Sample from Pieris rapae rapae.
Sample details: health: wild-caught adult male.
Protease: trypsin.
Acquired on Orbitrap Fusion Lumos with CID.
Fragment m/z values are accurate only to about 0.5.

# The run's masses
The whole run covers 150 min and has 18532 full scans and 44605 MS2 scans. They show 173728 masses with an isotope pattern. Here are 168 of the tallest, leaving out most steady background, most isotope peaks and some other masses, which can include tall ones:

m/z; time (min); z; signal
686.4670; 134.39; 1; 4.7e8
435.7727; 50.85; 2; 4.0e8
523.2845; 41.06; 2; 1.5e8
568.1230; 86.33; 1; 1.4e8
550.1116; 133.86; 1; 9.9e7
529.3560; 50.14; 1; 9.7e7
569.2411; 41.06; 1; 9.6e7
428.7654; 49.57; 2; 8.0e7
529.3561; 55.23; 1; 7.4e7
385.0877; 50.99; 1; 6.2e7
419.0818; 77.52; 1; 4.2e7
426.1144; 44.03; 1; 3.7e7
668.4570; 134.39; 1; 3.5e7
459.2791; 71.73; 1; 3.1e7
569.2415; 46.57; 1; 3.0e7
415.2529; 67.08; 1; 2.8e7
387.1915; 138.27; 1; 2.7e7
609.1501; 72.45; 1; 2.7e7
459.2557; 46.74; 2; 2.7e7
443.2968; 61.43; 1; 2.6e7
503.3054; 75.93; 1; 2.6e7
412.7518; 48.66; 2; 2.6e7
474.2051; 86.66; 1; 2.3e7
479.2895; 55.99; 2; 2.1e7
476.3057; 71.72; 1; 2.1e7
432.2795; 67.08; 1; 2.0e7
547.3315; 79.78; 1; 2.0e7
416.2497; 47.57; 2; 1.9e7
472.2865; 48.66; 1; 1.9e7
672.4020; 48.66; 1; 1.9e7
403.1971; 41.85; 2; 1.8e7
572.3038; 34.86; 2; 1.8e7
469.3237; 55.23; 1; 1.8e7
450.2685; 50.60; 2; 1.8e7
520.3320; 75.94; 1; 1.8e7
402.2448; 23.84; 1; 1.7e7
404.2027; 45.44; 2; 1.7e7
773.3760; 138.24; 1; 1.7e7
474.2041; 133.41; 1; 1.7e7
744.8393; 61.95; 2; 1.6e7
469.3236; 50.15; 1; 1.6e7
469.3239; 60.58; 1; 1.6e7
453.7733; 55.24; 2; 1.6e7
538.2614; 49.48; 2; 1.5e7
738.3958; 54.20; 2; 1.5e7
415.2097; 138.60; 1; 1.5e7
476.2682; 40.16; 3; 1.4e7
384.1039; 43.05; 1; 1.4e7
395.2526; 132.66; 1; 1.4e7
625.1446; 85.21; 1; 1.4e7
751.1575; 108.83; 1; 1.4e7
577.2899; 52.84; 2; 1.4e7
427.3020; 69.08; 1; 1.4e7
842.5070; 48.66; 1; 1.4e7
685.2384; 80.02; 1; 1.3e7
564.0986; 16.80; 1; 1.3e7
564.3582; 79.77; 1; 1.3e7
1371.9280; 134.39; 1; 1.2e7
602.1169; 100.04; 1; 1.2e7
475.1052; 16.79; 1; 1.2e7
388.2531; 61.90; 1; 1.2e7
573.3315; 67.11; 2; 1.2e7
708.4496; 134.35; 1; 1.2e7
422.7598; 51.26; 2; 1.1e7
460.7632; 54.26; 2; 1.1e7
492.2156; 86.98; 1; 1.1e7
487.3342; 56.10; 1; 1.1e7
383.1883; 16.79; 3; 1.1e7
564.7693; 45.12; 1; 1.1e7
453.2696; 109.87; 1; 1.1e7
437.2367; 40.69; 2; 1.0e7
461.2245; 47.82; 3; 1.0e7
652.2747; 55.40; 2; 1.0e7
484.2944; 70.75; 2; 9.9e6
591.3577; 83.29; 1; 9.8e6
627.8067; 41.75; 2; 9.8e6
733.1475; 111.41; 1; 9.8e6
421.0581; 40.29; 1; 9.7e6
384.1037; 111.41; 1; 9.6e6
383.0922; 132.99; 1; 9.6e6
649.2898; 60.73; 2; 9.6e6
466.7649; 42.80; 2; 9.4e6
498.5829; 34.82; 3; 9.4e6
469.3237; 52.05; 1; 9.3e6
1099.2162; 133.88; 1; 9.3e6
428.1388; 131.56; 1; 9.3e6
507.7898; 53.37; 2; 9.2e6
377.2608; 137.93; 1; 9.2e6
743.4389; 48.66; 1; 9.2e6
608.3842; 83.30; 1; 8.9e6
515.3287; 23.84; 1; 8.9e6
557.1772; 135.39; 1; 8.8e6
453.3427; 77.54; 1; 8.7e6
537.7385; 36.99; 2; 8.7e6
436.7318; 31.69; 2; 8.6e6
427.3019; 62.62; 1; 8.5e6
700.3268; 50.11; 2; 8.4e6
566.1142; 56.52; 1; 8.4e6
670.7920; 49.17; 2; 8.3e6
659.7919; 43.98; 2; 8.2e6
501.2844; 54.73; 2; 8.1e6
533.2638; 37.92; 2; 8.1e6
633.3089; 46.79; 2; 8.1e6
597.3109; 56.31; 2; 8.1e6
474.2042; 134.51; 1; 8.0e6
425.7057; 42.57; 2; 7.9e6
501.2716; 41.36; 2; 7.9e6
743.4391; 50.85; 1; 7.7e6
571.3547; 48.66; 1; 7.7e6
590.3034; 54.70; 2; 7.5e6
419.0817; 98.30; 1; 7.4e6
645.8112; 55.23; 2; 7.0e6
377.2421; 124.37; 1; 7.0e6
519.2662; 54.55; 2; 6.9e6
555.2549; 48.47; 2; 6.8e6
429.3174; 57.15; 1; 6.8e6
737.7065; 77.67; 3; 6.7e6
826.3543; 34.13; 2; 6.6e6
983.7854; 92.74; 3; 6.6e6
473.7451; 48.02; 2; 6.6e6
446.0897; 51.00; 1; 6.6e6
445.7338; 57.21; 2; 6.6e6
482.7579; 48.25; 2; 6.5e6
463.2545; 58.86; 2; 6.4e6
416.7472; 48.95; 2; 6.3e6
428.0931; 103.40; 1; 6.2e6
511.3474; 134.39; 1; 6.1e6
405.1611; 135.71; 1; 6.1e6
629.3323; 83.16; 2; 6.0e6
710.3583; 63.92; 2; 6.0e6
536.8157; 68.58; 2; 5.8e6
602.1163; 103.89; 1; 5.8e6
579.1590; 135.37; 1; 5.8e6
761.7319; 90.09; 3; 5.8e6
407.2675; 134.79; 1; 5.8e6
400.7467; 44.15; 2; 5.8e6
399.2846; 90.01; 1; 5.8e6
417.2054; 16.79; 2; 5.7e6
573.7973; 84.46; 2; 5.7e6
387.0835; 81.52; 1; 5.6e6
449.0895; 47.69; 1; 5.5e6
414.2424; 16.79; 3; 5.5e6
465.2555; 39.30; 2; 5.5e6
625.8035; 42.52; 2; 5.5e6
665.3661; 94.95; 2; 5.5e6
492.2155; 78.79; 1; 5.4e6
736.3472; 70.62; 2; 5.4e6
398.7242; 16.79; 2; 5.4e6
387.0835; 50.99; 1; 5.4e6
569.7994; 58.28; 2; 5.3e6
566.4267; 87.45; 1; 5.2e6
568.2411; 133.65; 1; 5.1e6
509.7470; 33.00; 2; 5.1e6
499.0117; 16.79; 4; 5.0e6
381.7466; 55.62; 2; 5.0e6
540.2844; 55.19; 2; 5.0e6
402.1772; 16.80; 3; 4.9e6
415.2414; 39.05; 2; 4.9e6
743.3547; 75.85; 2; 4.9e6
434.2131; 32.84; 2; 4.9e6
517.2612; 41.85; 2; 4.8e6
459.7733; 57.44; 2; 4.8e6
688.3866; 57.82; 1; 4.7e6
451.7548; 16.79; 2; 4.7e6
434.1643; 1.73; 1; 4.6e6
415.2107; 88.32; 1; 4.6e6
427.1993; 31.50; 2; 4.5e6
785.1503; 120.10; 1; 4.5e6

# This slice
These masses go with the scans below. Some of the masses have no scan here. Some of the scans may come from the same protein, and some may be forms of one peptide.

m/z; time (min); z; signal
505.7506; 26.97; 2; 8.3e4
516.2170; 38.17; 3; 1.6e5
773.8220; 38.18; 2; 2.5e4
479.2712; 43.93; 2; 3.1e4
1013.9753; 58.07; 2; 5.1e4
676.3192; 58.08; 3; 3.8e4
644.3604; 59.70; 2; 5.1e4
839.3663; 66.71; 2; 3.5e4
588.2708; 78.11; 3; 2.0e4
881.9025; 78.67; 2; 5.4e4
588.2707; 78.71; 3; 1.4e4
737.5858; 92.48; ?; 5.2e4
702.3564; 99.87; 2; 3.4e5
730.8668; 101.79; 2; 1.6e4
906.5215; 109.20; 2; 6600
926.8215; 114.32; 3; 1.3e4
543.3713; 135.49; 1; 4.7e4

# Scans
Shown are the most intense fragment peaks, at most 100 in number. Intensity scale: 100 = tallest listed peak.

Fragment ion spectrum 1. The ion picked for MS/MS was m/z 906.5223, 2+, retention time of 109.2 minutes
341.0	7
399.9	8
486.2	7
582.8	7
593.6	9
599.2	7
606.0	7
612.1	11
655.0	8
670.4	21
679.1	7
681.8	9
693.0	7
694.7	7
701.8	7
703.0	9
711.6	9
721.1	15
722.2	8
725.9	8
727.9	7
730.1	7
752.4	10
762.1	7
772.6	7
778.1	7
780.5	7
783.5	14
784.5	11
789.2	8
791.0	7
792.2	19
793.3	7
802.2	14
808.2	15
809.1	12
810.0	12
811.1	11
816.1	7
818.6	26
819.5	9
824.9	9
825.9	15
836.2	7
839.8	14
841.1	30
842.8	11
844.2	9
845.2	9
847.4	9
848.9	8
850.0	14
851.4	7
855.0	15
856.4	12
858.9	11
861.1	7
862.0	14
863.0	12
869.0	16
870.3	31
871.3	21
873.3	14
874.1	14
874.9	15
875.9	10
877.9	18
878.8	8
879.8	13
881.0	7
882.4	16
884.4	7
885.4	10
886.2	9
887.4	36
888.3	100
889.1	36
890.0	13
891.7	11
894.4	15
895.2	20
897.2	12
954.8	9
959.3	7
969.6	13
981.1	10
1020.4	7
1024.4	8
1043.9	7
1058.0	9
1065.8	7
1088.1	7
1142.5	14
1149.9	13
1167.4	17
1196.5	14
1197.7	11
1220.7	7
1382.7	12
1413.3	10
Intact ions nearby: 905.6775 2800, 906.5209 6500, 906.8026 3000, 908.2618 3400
Suggested sequence: GC[Carbamidomethyl]IVDANLSVLALVIVR, 90%
From: 40S ribosomal protein S6 (PIBRA_LOCUS3964, A0A9P0TFC9, Pieris brassicae)
Fragment matches: y(6) 670.4; y(16)^2 877.9; y(8) 882.4; b(11) 1142.5; y(11) 1196.5; y(7) 783.5; y(9) 969.6; y(13) 1382.7; y(11) 13C 1197.7; y(5) 599.2; b(7) 730.1; y(4) 486.2

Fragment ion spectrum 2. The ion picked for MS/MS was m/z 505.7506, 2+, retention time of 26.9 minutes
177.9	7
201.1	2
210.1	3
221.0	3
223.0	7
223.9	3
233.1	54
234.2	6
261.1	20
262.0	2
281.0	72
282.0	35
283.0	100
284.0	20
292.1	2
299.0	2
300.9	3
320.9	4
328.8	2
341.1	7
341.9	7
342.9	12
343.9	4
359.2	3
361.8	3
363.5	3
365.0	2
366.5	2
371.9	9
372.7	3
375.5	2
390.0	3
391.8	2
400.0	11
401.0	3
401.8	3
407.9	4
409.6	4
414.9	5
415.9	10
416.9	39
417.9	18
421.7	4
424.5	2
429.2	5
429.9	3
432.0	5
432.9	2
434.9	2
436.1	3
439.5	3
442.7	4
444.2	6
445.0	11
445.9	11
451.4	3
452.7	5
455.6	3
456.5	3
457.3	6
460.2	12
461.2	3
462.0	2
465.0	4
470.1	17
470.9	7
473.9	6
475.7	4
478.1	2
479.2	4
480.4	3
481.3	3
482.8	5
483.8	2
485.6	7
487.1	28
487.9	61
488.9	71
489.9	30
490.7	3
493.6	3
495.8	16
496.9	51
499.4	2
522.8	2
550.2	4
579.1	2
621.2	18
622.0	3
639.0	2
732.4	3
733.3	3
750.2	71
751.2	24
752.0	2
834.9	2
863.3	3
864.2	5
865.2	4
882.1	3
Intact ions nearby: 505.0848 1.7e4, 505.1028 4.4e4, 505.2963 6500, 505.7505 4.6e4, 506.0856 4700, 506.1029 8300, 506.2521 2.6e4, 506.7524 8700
Suggested sequence: FIEAC[Carbamidomethyl]KDK, 99%
From: Cytochrome c oxidase subunit 5A, mitochondrial (PIBRA_LOCUS1527, A0A9P0T280, Pieris brassicae)
Fragment matches: y(6) 750.2; a(2) 233.1; prec-H2O^2 496.9; y(6) 13C 751.2; b(2) 261.1; y(5) or b(5) 621.2; b(7) 864.2; y(4) 550.2; y(7) 863.3

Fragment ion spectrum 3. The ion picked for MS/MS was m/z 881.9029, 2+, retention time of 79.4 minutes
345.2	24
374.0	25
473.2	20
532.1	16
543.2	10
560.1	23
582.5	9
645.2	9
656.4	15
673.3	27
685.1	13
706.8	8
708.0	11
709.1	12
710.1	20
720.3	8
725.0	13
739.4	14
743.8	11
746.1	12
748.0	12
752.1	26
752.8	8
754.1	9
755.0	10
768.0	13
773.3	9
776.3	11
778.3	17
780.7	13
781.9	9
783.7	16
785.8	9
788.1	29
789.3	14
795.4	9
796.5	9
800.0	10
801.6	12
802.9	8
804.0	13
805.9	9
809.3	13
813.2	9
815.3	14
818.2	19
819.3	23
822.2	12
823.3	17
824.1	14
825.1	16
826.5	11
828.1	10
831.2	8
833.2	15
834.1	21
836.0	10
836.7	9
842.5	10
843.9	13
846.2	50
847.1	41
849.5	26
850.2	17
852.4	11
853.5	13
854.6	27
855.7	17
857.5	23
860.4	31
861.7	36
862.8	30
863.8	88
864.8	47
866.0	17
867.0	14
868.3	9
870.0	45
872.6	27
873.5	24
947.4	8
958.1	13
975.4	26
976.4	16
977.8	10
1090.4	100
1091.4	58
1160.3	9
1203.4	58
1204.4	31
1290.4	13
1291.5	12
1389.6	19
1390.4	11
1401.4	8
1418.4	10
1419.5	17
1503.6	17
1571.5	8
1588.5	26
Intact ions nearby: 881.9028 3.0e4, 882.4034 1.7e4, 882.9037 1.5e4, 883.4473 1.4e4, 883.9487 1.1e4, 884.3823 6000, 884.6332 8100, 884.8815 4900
Suggested sequence: C[Carbamidomethyl]VNWLDDC[Carbamidomethyl]NLQGIR, 99%
From: Uncharacterized protein (PMACD_LOCUS466, A0A821LA79, Pieris macdunnoughi)
Fragment matches: y(9) 1090.4; y(9) 13C 1091.4; y(10) 1203.4; y(7) 860.4; y(10) 13C 1204.4; b(6) 788.1; b(5) 673.3; y(8) 975.4; b(3) 374.0; y(3) 345.2; b(4) 560.1; y(4) 473.2; y(11) 1389.6; y(12) 1503.6; a(4) 532.1; y(8) 13C 976.4; b(10) 1290.4; b(10) 13C 1291.5; y(11) 13C 1390.4; b(4)-NH3 543.2; b(11) 1418.4; b(9)-NH3 1160.3; a(5) 645.2; b(13)-NH3 1571.5; b(11)-NH3 1401.4

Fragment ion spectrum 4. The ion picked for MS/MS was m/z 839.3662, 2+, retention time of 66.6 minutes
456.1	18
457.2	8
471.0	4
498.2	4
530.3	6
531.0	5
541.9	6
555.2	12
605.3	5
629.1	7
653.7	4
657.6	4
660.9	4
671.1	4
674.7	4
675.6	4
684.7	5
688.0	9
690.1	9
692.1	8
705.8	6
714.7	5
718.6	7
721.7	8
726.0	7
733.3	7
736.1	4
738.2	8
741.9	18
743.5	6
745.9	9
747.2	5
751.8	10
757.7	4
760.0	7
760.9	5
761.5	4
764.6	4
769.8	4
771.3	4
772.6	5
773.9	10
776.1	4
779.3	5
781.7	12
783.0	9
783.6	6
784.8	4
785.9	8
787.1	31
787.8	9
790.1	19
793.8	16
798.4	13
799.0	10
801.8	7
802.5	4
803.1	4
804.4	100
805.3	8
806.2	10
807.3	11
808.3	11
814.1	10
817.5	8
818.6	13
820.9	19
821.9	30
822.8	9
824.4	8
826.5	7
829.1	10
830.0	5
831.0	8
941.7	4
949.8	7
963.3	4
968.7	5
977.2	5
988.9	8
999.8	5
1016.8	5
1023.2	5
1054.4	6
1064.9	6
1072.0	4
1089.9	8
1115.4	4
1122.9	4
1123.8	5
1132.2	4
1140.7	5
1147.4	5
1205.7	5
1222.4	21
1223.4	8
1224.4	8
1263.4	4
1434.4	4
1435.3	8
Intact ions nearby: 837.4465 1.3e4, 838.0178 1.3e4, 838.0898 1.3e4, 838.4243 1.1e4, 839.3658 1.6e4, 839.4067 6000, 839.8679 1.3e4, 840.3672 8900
Suggested sequence: GMNDLC[Carbamidomethyl]GM[Oxidation]DLVPDPK, 85%; else GM[Oxidation]NDLC[Carbamidomethyl]GMDLVPDPK, 5%
The doubt is over which residue is modified.
From: Cytochrome c oxidase subunit 5A, mitochondrial (PIBRA_LOCUS1527, A0A9P0T280, Pieris brassicae)
Fragment matches (first sequence): b(11) 1222.4; y(4) 456.1; y(5) 555.2; b(11) 13C 1223.4; y(10) 1147.4; b(13) 1434.4

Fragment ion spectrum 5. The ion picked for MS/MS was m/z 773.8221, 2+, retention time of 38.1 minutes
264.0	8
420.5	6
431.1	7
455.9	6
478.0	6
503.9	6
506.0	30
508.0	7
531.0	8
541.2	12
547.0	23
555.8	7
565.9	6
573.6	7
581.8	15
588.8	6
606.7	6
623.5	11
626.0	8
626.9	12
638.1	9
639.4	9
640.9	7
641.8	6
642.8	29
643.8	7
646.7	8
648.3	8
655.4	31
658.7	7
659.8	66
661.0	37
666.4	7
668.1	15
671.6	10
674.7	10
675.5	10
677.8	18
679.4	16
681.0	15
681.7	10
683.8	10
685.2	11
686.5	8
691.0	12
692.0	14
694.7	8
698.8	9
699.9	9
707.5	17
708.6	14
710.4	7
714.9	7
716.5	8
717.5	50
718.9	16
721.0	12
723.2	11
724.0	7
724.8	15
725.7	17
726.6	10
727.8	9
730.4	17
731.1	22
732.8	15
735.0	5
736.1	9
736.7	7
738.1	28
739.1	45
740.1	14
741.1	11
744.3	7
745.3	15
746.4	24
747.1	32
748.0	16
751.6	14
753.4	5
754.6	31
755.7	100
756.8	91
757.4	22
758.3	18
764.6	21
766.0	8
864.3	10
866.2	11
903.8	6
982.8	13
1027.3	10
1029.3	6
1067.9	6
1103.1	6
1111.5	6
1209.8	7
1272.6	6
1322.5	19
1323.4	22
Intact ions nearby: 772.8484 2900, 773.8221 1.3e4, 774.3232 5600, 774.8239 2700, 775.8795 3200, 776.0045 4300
Suggested sequence: SHGGPVESDEDFDR, 90%
From: Cytochrome c oxidase subunit 5A, mitochondrial (PIBRA_LOCUS1527, A0A9P0T280, Pieris brassicae)
Fragment matches: y(12) 1322.5; y(13)^2 730.4; b(9) or y(7)-NH3 866.2; b(3)-H2O 264.0; y(9) 1111.5

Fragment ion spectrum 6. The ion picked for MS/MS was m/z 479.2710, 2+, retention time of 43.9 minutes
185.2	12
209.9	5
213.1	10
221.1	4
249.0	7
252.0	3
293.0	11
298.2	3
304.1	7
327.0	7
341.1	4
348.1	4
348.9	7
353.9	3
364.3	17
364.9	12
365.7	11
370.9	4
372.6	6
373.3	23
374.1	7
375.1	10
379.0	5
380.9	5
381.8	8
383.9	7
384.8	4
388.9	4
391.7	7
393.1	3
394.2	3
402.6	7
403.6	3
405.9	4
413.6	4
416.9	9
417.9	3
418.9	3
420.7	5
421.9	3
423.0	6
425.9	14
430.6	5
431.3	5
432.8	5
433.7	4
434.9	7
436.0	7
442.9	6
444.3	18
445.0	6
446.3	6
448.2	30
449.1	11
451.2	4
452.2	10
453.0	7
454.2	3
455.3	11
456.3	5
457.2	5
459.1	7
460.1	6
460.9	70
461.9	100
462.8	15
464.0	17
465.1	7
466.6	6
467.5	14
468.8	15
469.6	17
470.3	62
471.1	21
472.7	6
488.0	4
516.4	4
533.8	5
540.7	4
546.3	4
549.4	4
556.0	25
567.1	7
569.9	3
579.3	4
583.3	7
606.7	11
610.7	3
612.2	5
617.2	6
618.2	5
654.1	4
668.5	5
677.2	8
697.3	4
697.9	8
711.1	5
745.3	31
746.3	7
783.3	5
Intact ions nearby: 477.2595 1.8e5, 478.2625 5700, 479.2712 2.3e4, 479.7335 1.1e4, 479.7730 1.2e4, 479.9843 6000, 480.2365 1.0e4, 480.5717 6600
Suggested sequence: LVQELAER, 99%
From: Uncharacterized protein (PIBRA_LOCUS10181, A0A9P0TSA1, Pieris brassicae)
Fragment matches: y(6) 745.3; y(6)^2 373.3; a(2) 185.2; b(4)-H2O 452.2; b(2) 213.1; y(3) 375.1; y(2) 304.1; y(6) 13C 746.3; b(5) 583.3; b(7) 783.3

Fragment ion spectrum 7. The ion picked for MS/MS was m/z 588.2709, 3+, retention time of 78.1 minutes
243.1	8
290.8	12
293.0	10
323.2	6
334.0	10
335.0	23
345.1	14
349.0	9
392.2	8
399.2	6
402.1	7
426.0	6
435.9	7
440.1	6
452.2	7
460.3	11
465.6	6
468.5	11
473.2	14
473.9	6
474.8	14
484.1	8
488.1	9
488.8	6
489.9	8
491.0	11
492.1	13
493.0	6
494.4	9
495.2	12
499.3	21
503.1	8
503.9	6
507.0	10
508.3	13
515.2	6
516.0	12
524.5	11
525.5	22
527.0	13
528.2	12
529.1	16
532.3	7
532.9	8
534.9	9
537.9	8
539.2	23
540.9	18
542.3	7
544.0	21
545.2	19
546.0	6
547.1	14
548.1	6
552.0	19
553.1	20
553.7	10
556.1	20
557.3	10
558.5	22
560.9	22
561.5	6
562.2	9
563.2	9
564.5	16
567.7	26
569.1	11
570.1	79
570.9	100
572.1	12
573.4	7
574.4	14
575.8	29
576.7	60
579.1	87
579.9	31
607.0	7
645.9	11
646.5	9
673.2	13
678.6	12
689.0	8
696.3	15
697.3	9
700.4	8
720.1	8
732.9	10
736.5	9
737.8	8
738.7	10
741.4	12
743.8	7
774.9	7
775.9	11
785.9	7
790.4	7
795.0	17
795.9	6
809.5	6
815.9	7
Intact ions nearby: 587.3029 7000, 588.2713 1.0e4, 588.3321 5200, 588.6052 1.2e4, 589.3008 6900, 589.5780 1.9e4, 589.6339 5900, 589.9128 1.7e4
The same neutral mass as scan 3, in a different charge state. Shared peaks include scan 3's b(5), y(3) and y(4).
Suggested sequence: C[Carbamidomethyl]VNWLDDC[Carbamidomethyl]NLQGIR, 90%
From: Uncharacterized protein (PMACD_LOCUS466, A0A821LA79, Pieris macdunnoughi)
Fragment matches: b(13)^2 795.0; y(4) 473.2; y(3) 345.1; b(5) 673.2; b(10)^2 645.9; y(6) 700.4

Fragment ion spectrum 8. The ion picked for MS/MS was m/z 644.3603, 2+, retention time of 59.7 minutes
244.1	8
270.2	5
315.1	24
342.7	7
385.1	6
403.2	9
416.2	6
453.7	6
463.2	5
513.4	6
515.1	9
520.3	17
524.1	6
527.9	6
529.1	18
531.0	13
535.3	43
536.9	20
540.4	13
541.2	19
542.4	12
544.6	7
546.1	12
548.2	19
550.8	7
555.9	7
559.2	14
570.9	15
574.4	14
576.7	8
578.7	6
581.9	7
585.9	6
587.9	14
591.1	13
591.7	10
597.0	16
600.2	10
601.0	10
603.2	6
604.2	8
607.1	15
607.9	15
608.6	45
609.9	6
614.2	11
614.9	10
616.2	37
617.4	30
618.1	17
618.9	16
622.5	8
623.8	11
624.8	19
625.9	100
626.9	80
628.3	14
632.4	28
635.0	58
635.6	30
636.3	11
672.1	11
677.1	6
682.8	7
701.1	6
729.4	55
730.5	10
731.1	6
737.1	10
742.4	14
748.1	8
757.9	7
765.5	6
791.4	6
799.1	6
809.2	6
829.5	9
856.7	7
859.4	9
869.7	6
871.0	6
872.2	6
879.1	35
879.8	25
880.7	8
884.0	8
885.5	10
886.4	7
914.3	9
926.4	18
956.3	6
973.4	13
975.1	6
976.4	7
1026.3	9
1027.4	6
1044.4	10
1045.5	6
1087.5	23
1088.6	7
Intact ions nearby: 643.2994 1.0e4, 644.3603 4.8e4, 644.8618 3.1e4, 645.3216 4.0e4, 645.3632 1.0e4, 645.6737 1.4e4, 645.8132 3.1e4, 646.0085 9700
Suggested sequence: LSSDGVLTVTAPK, 99%
From: SHSP domain-containing protein (PIBRA_LOCUS12423, A0A9P0XFG4, Pieris brassicae)
Fragment matches: prec-H2O^2 635.0; y(7) 729.4; y(11)-H2O^2 535.3; y(6) 616.2; y(3) 315.1; y(11) 1087.5; b(6)-H2O 541.2; b(6) 559.2; y(12)^2 587.9; b(10) 973.4; b(7) 672.1; y(7) 13C 730.5; b(11) 1044.4; y(9) 885.5; b(4) 403.2; y(5) 515.1; y(2) 244.1; y(9) 13C 886.4; y(11) 13C 1088.6; b(4)-H2O 385.1; y(4) 416.2; b(11) 13C 1045.5

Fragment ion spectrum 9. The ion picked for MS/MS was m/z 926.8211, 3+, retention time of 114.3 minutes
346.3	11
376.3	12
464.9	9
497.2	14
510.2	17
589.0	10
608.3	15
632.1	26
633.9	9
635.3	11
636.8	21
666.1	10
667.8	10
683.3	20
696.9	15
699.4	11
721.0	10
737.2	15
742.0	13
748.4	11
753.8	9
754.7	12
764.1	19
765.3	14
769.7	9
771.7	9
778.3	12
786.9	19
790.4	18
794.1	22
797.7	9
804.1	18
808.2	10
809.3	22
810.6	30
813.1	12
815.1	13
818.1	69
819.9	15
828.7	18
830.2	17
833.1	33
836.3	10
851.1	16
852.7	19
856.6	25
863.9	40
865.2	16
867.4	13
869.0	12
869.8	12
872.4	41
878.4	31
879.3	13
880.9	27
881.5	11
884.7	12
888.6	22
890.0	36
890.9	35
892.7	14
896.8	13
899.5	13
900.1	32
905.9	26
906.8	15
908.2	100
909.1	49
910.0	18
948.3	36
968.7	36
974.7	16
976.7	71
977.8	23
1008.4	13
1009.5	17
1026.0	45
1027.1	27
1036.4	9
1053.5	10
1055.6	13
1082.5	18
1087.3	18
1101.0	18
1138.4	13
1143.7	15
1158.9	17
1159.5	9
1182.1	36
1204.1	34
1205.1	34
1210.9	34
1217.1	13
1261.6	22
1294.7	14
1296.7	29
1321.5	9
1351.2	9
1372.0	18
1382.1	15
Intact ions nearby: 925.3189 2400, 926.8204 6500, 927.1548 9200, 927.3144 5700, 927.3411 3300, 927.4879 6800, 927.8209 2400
Suggested sequence: VGTLDQLVGLSDDLGKLDTFVESVTR at M+1, 60%
From: V-type proton ATPase subunit C (PIBRA_LOCUS6425, A0A9P0TI54, Pieris brassicae), if the peptide is right
Fragment matches: y(18)^2 976.7; y(19)^2 1026.0; y(17)^2 948.3; y(22)^2 1204.1; y(14)^2 790.4; y(20)^2 1082.5; b(22)^2 1158.9; y(11) 1294.7; y(9) 1053.5

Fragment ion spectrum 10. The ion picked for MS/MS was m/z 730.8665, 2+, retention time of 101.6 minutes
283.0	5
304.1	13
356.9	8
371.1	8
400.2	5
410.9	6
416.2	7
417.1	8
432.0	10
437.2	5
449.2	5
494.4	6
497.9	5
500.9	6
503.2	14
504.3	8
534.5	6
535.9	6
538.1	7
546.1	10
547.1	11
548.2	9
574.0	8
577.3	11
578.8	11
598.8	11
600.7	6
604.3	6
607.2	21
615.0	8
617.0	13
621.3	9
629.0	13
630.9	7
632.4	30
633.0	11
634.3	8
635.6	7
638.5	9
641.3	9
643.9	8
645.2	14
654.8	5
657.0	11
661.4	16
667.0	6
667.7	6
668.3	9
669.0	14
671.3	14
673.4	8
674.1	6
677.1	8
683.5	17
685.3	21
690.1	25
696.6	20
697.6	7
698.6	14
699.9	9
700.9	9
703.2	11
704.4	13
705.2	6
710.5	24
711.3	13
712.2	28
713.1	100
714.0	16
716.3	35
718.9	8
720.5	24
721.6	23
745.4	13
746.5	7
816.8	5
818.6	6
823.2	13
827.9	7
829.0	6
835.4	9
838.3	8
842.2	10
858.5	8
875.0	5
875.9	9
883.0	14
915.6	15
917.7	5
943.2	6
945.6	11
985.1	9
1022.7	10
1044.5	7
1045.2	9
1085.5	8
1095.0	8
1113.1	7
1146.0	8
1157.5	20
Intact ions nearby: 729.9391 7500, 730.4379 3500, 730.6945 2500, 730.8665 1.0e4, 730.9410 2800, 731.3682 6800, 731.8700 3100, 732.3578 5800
Suggested sequence: [Carbamidomethyl]-MDLEGLIENELK, 75%
From: Uncharacterized protein (PMACD_LOCUS466, A0A821LA79, Pieris macdunnoughi), if the peptide is right
Fragment matches: b(6) 716.3; y(5) 632.4; y(10) 1157.5; y(8) 915.6; y(4) 503.2; y(6) 745.4; b(2) 304.1; b(4) 546.1; b(3) 417.1; y(7) 858.5; y(3)-H2O 371.1; y(6) 13C 746.5

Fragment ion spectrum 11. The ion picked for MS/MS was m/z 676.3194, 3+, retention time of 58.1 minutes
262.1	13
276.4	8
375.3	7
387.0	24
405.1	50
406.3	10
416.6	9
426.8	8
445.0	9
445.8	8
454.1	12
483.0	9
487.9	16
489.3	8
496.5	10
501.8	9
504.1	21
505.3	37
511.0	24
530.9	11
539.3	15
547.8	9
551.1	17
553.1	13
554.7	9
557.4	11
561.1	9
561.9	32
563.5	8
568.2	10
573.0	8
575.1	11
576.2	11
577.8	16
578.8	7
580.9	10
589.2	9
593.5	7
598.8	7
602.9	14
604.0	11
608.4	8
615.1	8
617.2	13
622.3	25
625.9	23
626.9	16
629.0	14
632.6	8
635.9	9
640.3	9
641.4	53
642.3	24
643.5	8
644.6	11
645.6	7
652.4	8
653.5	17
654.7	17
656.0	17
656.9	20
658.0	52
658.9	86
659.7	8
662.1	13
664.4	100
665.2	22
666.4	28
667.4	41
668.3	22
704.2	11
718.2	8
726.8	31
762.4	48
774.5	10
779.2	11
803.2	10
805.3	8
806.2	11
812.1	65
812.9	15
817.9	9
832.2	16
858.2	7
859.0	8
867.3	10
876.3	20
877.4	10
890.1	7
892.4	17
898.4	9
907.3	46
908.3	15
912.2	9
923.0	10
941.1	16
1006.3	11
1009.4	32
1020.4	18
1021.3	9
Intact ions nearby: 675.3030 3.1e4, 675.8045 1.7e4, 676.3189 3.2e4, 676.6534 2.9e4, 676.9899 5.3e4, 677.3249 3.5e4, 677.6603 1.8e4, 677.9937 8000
Suggested sequence: YIQATDLSESSQEAVEEK, 99%
From: ADF-H domain-containing protein (PIBRA_LOCUS13132, A0A9P0TTC2, Pieris brassicae)
Fragment matches: y(15)^2 or b(15)^2 812.1; y(3) or b(3) 405.1; b(14)^2 762.4; b(13)^2 726.8; y(4) or y(9)^2 504.1; b(16)^2 or y(16)^2 876.3; b(8) 892.4; b(17)^2 941.1; y(7) 832.2; y(6) 704.2; y(9) 1006.3; y(5) 575.1; y(10)^2 568.2; b(10)^2 554.7; b(7) 805.3

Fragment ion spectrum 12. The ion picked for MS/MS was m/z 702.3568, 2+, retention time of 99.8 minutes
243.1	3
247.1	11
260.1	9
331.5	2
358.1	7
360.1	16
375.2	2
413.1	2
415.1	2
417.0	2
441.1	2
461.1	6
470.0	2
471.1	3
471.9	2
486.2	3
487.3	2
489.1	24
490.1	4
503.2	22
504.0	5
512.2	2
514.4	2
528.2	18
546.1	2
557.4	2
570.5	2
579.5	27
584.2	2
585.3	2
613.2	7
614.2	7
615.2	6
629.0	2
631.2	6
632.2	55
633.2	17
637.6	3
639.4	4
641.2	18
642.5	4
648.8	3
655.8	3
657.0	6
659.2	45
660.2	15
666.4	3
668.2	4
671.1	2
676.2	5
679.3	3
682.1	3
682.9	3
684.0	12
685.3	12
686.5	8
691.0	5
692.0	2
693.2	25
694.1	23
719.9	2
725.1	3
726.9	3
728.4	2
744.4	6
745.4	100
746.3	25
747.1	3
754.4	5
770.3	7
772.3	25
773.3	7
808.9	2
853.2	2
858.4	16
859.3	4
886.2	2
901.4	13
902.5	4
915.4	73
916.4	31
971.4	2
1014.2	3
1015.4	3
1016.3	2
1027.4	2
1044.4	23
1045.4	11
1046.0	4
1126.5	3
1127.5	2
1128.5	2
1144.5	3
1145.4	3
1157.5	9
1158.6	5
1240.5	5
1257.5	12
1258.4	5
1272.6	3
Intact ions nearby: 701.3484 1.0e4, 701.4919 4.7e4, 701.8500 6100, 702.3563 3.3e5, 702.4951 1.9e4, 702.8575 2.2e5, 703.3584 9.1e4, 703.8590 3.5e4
Suggested sequence: MDLEGLIENELK, 99%
From: Uncharacterized protein (PMACD_LOCUS466, A0A821LA79, Pieris macdunnoughi)
Fragment matches: y(6) 745.4; y(8) 915.4; y(5) 632.2; b(6) 659.2; y(8) 13C 916.4; y(10)^2 579.5; y(6) 13C 746.3; b(7) 772.3; prec-H2O^2 693.2; b(4) 489.1; y(9) 1044.4; y(4) 503.2; b(6)-H2O 641.2; b(5)-H2O 528.2; y(5) 13C 633.2; b(3) 360.1; y(7) 858.4; b(6) 13C 660.2; b(8) 901.4; b(11) 1257.5; b(2) 247.1; y(9) 13C 1045.4; y(10) 1157.5; y(2) 260.1; b(7) 13C 773.3; a(6) 631.2; a(4) 461.1; b(11)-NH3 1240.5; b(11) 13C 1258.4; y(4) 13C 504.0; b(7)-H2O 754.4; y(10) 13C 1158.6; b(4) 13C 490.1; y(7) 13C 859.3; b(8) 13C 902.5; b(9) 1015.4; b(4)-H2O 471.1; y(4)-NH3 486.2; y(11) 1272.6; y(2)-NH3 243.1; b(10) 1144.5; b(10)-H2O 1126.5; b(9) 13C 1016.3; y(9)-NH3 1027.4; y(6)-NH3 728.4; b(5) 546.1

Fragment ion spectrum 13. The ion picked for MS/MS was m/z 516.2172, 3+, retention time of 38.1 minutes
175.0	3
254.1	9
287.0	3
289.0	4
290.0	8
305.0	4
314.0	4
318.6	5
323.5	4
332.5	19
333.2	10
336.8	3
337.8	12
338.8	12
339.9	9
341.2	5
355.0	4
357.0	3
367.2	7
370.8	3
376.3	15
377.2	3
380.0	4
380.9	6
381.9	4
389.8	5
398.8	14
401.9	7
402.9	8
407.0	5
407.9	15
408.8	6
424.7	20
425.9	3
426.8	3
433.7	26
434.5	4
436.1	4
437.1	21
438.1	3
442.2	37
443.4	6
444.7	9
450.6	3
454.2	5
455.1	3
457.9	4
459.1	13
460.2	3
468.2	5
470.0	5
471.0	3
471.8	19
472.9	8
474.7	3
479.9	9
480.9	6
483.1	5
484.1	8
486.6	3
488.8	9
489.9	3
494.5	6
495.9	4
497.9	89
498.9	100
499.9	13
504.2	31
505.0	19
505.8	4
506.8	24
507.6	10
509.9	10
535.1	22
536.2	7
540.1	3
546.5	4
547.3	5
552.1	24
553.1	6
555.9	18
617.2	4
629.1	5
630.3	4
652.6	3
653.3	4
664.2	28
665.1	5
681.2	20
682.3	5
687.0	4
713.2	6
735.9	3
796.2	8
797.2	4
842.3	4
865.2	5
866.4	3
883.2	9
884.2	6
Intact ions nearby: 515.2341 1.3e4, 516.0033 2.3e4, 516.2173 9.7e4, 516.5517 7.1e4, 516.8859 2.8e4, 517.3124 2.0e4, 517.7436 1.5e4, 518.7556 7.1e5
Suggested sequence: SHGGPVESDEDFDR, 99%
From: Cytochrome c oxidase subunit 5A, mitochondrial (PIBRA_LOCUS1527, A0A9P0T280, Pieris brassicae)
Fragment matches: b(10)^2 497.9; y(7)^2 442.2; b(7) 664.2; y(4) 552.1; y(8)^2 506.8; b(6) 535.1; y(3) 437.1; b(9)-H2O^2 424.7; y(5) 681.2; b(7)^2 332.5; b(11)^2 555.9; b(8)^2 376.3; y(7) 883.2; a(3) 254.1; y(2) 290.0; y(6) 796.2; b(6) 13C 536.2; y(4) 13C 553.1; y(7) 13C 884.2; b(7) 13C 665.1; y(5) 13C 682.3; b(5) 436.1; y(6) 13C 797.2; y(1) 175.0; y(3) 13C 438.1

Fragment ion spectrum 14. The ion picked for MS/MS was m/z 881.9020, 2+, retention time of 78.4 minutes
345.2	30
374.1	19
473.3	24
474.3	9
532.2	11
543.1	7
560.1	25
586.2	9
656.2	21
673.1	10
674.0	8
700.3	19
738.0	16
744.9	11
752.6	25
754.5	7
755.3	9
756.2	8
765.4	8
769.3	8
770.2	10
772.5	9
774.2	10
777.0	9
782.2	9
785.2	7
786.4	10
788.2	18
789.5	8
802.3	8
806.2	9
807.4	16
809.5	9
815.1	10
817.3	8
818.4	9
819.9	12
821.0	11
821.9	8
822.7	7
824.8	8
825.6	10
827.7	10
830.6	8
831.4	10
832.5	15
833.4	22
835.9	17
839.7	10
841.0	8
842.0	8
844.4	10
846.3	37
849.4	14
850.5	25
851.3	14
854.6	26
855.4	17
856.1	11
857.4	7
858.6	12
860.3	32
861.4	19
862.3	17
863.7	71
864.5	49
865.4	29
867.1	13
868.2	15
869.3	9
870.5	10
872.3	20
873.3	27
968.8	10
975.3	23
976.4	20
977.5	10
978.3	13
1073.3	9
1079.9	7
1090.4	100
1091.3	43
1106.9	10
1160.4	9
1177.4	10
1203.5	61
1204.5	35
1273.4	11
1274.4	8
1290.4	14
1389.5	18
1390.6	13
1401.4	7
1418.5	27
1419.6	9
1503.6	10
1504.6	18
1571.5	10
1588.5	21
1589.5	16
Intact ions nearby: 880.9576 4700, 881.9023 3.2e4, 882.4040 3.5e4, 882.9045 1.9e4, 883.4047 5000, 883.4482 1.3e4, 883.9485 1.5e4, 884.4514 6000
Same neutral mass as scan 7, at another charge and at about the same time. The peaks in common include scan 7's b(5), y(3), y(4) and y(6).
Suggested sequence: C[Carbamidomethyl]VNWLDDC[Carbamidomethyl]NLQGIR, 99%
From: Uncharacterized protein (PMACD_LOCUS466, A0A821LA79, Pieris macdunnoughi)
Fragment matches: y(9) 1090.4; y(10) 1203.5; y(9) 13C 1091.3; y(10) 13C 1204.5; y(7) 860.3; y(3) 345.2; b(11) 1418.5; b(4) 560.1; y(4) 473.3; y(8) 975.3; b(5)-NH3 656.2; b(13) 1588.5; y(7) 13C 861.4; b(3) 374.1; y(6) 700.3; y(11) 1389.5; b(6) 788.2; b(13) 13C 1589.5; b(10) 1290.4; y(11) 13C 1390.6; b(10)-NH3 1273.4; a(4) 532.2; b(5) 673.1; y(12) 1503.6; b(6)-H2O 770.2; b(9) 1177.4; b(13)-NH3 1571.5; y(4) 13C 474.3; y(5) 586.2; b(11) 13C 1419.6; y(9)-NH3 1073.3; b(10)-NH3 13C 1274.4; b(11)-NH3 1401.4; b(4)-NH3 543.1

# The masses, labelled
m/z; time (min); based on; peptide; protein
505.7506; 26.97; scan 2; FIEAC[Carbamidomethyl]KDK; Cytochrome c oxidase subunit 5A, mitochondrial (A0A9P0T280)
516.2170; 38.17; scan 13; SHGGPVESDEDFDR; Cytochrome c oxidase subunit 5A, mitochondrial (A0A9P0T280)
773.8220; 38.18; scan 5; SHGGPVESDEDFDR; Cytochrome c oxidase subunit 5A, mitochondrial (A0A9P0T280)
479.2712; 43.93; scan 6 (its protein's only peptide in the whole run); LVQELAER; Uncharacterized protein (A0A9P0TSA1) (rests on one peptide)
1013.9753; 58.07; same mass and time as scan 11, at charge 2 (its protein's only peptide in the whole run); YIQATDLSESSQEAVEEK; ADF-H domain-containing protein (A0A9P0TTC2) (rests on one peptide)
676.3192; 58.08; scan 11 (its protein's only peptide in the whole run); YIQATDLSESSQEAVEEK; ADF-H domain-containing protein (A0A9P0TTC2) (rests on one peptide)
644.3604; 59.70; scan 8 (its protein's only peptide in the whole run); LSSDGVLTVTAPK; SHSP domain-containing protein (A0A9P0XFG4) (rests on one peptide)
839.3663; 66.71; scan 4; GMNDLC[Carbamidomethyl]GM[Oxidation]DLVPDPK (site uncertain); Cytochrome c oxidase subunit 5A, mitochondrial (A0A9P0T280)
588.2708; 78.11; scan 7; C[Carbamidomethyl]VNWLDDC[Carbamidomethyl]NLQGIR; Uncharacterized protein (A0A821LA79)
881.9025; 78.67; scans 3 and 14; C[Carbamidomethyl]VNWLDDC[Carbamidomethyl]NLQGIR; Uncharacterized protein (A0A821LA79)
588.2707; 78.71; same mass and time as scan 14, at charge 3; C[Carbamidomethyl]VNWLDDC[Carbamidomethyl]NLQGIR; Uncharacterized protein (A0A821LA79)
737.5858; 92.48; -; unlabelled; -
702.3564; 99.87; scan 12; MDLEGLIENELK; Uncharacterized protein (A0A821LA79)
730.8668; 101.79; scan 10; [Carbamidomethyl]-MDLEGLIENELK (uncertain); Uncharacterized protein (A0A821LA79), if the peptide is right
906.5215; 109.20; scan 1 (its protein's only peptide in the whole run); GC[Carbamidomethyl]IVDANLSVLALVIVR; 40S ribosomal protein S6 (A0A9P0TFC9) (rests on one peptide)
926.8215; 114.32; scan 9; VGTLDQLVGLSDDLGKLDTFVESVTR at M+1 (uncertain); V-type proton ATPase subunit C (A0A9P0TI54), if the peptide is right
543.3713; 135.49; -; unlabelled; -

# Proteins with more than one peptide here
- Scans 2, 4, 5 and 13: 3 peptides of Cytochrome c oxidase subunit 5A, mitochondrial (PIBRA_LOCUS1527, A0A9P0T280, Pieris brassicae). These scans cover residues 32-45, 64-78 and 99-106 of its 152 residues.
- Scans 3, 7, 12 and 14: 2 peptides of Uncharacterized protein (PMACD_LOCUS466, A0A821LA79, Pieris macdunnoughi). These scans cover residues 101-112 and 163-176 of its 188 residues. Scan 10 may belong here too.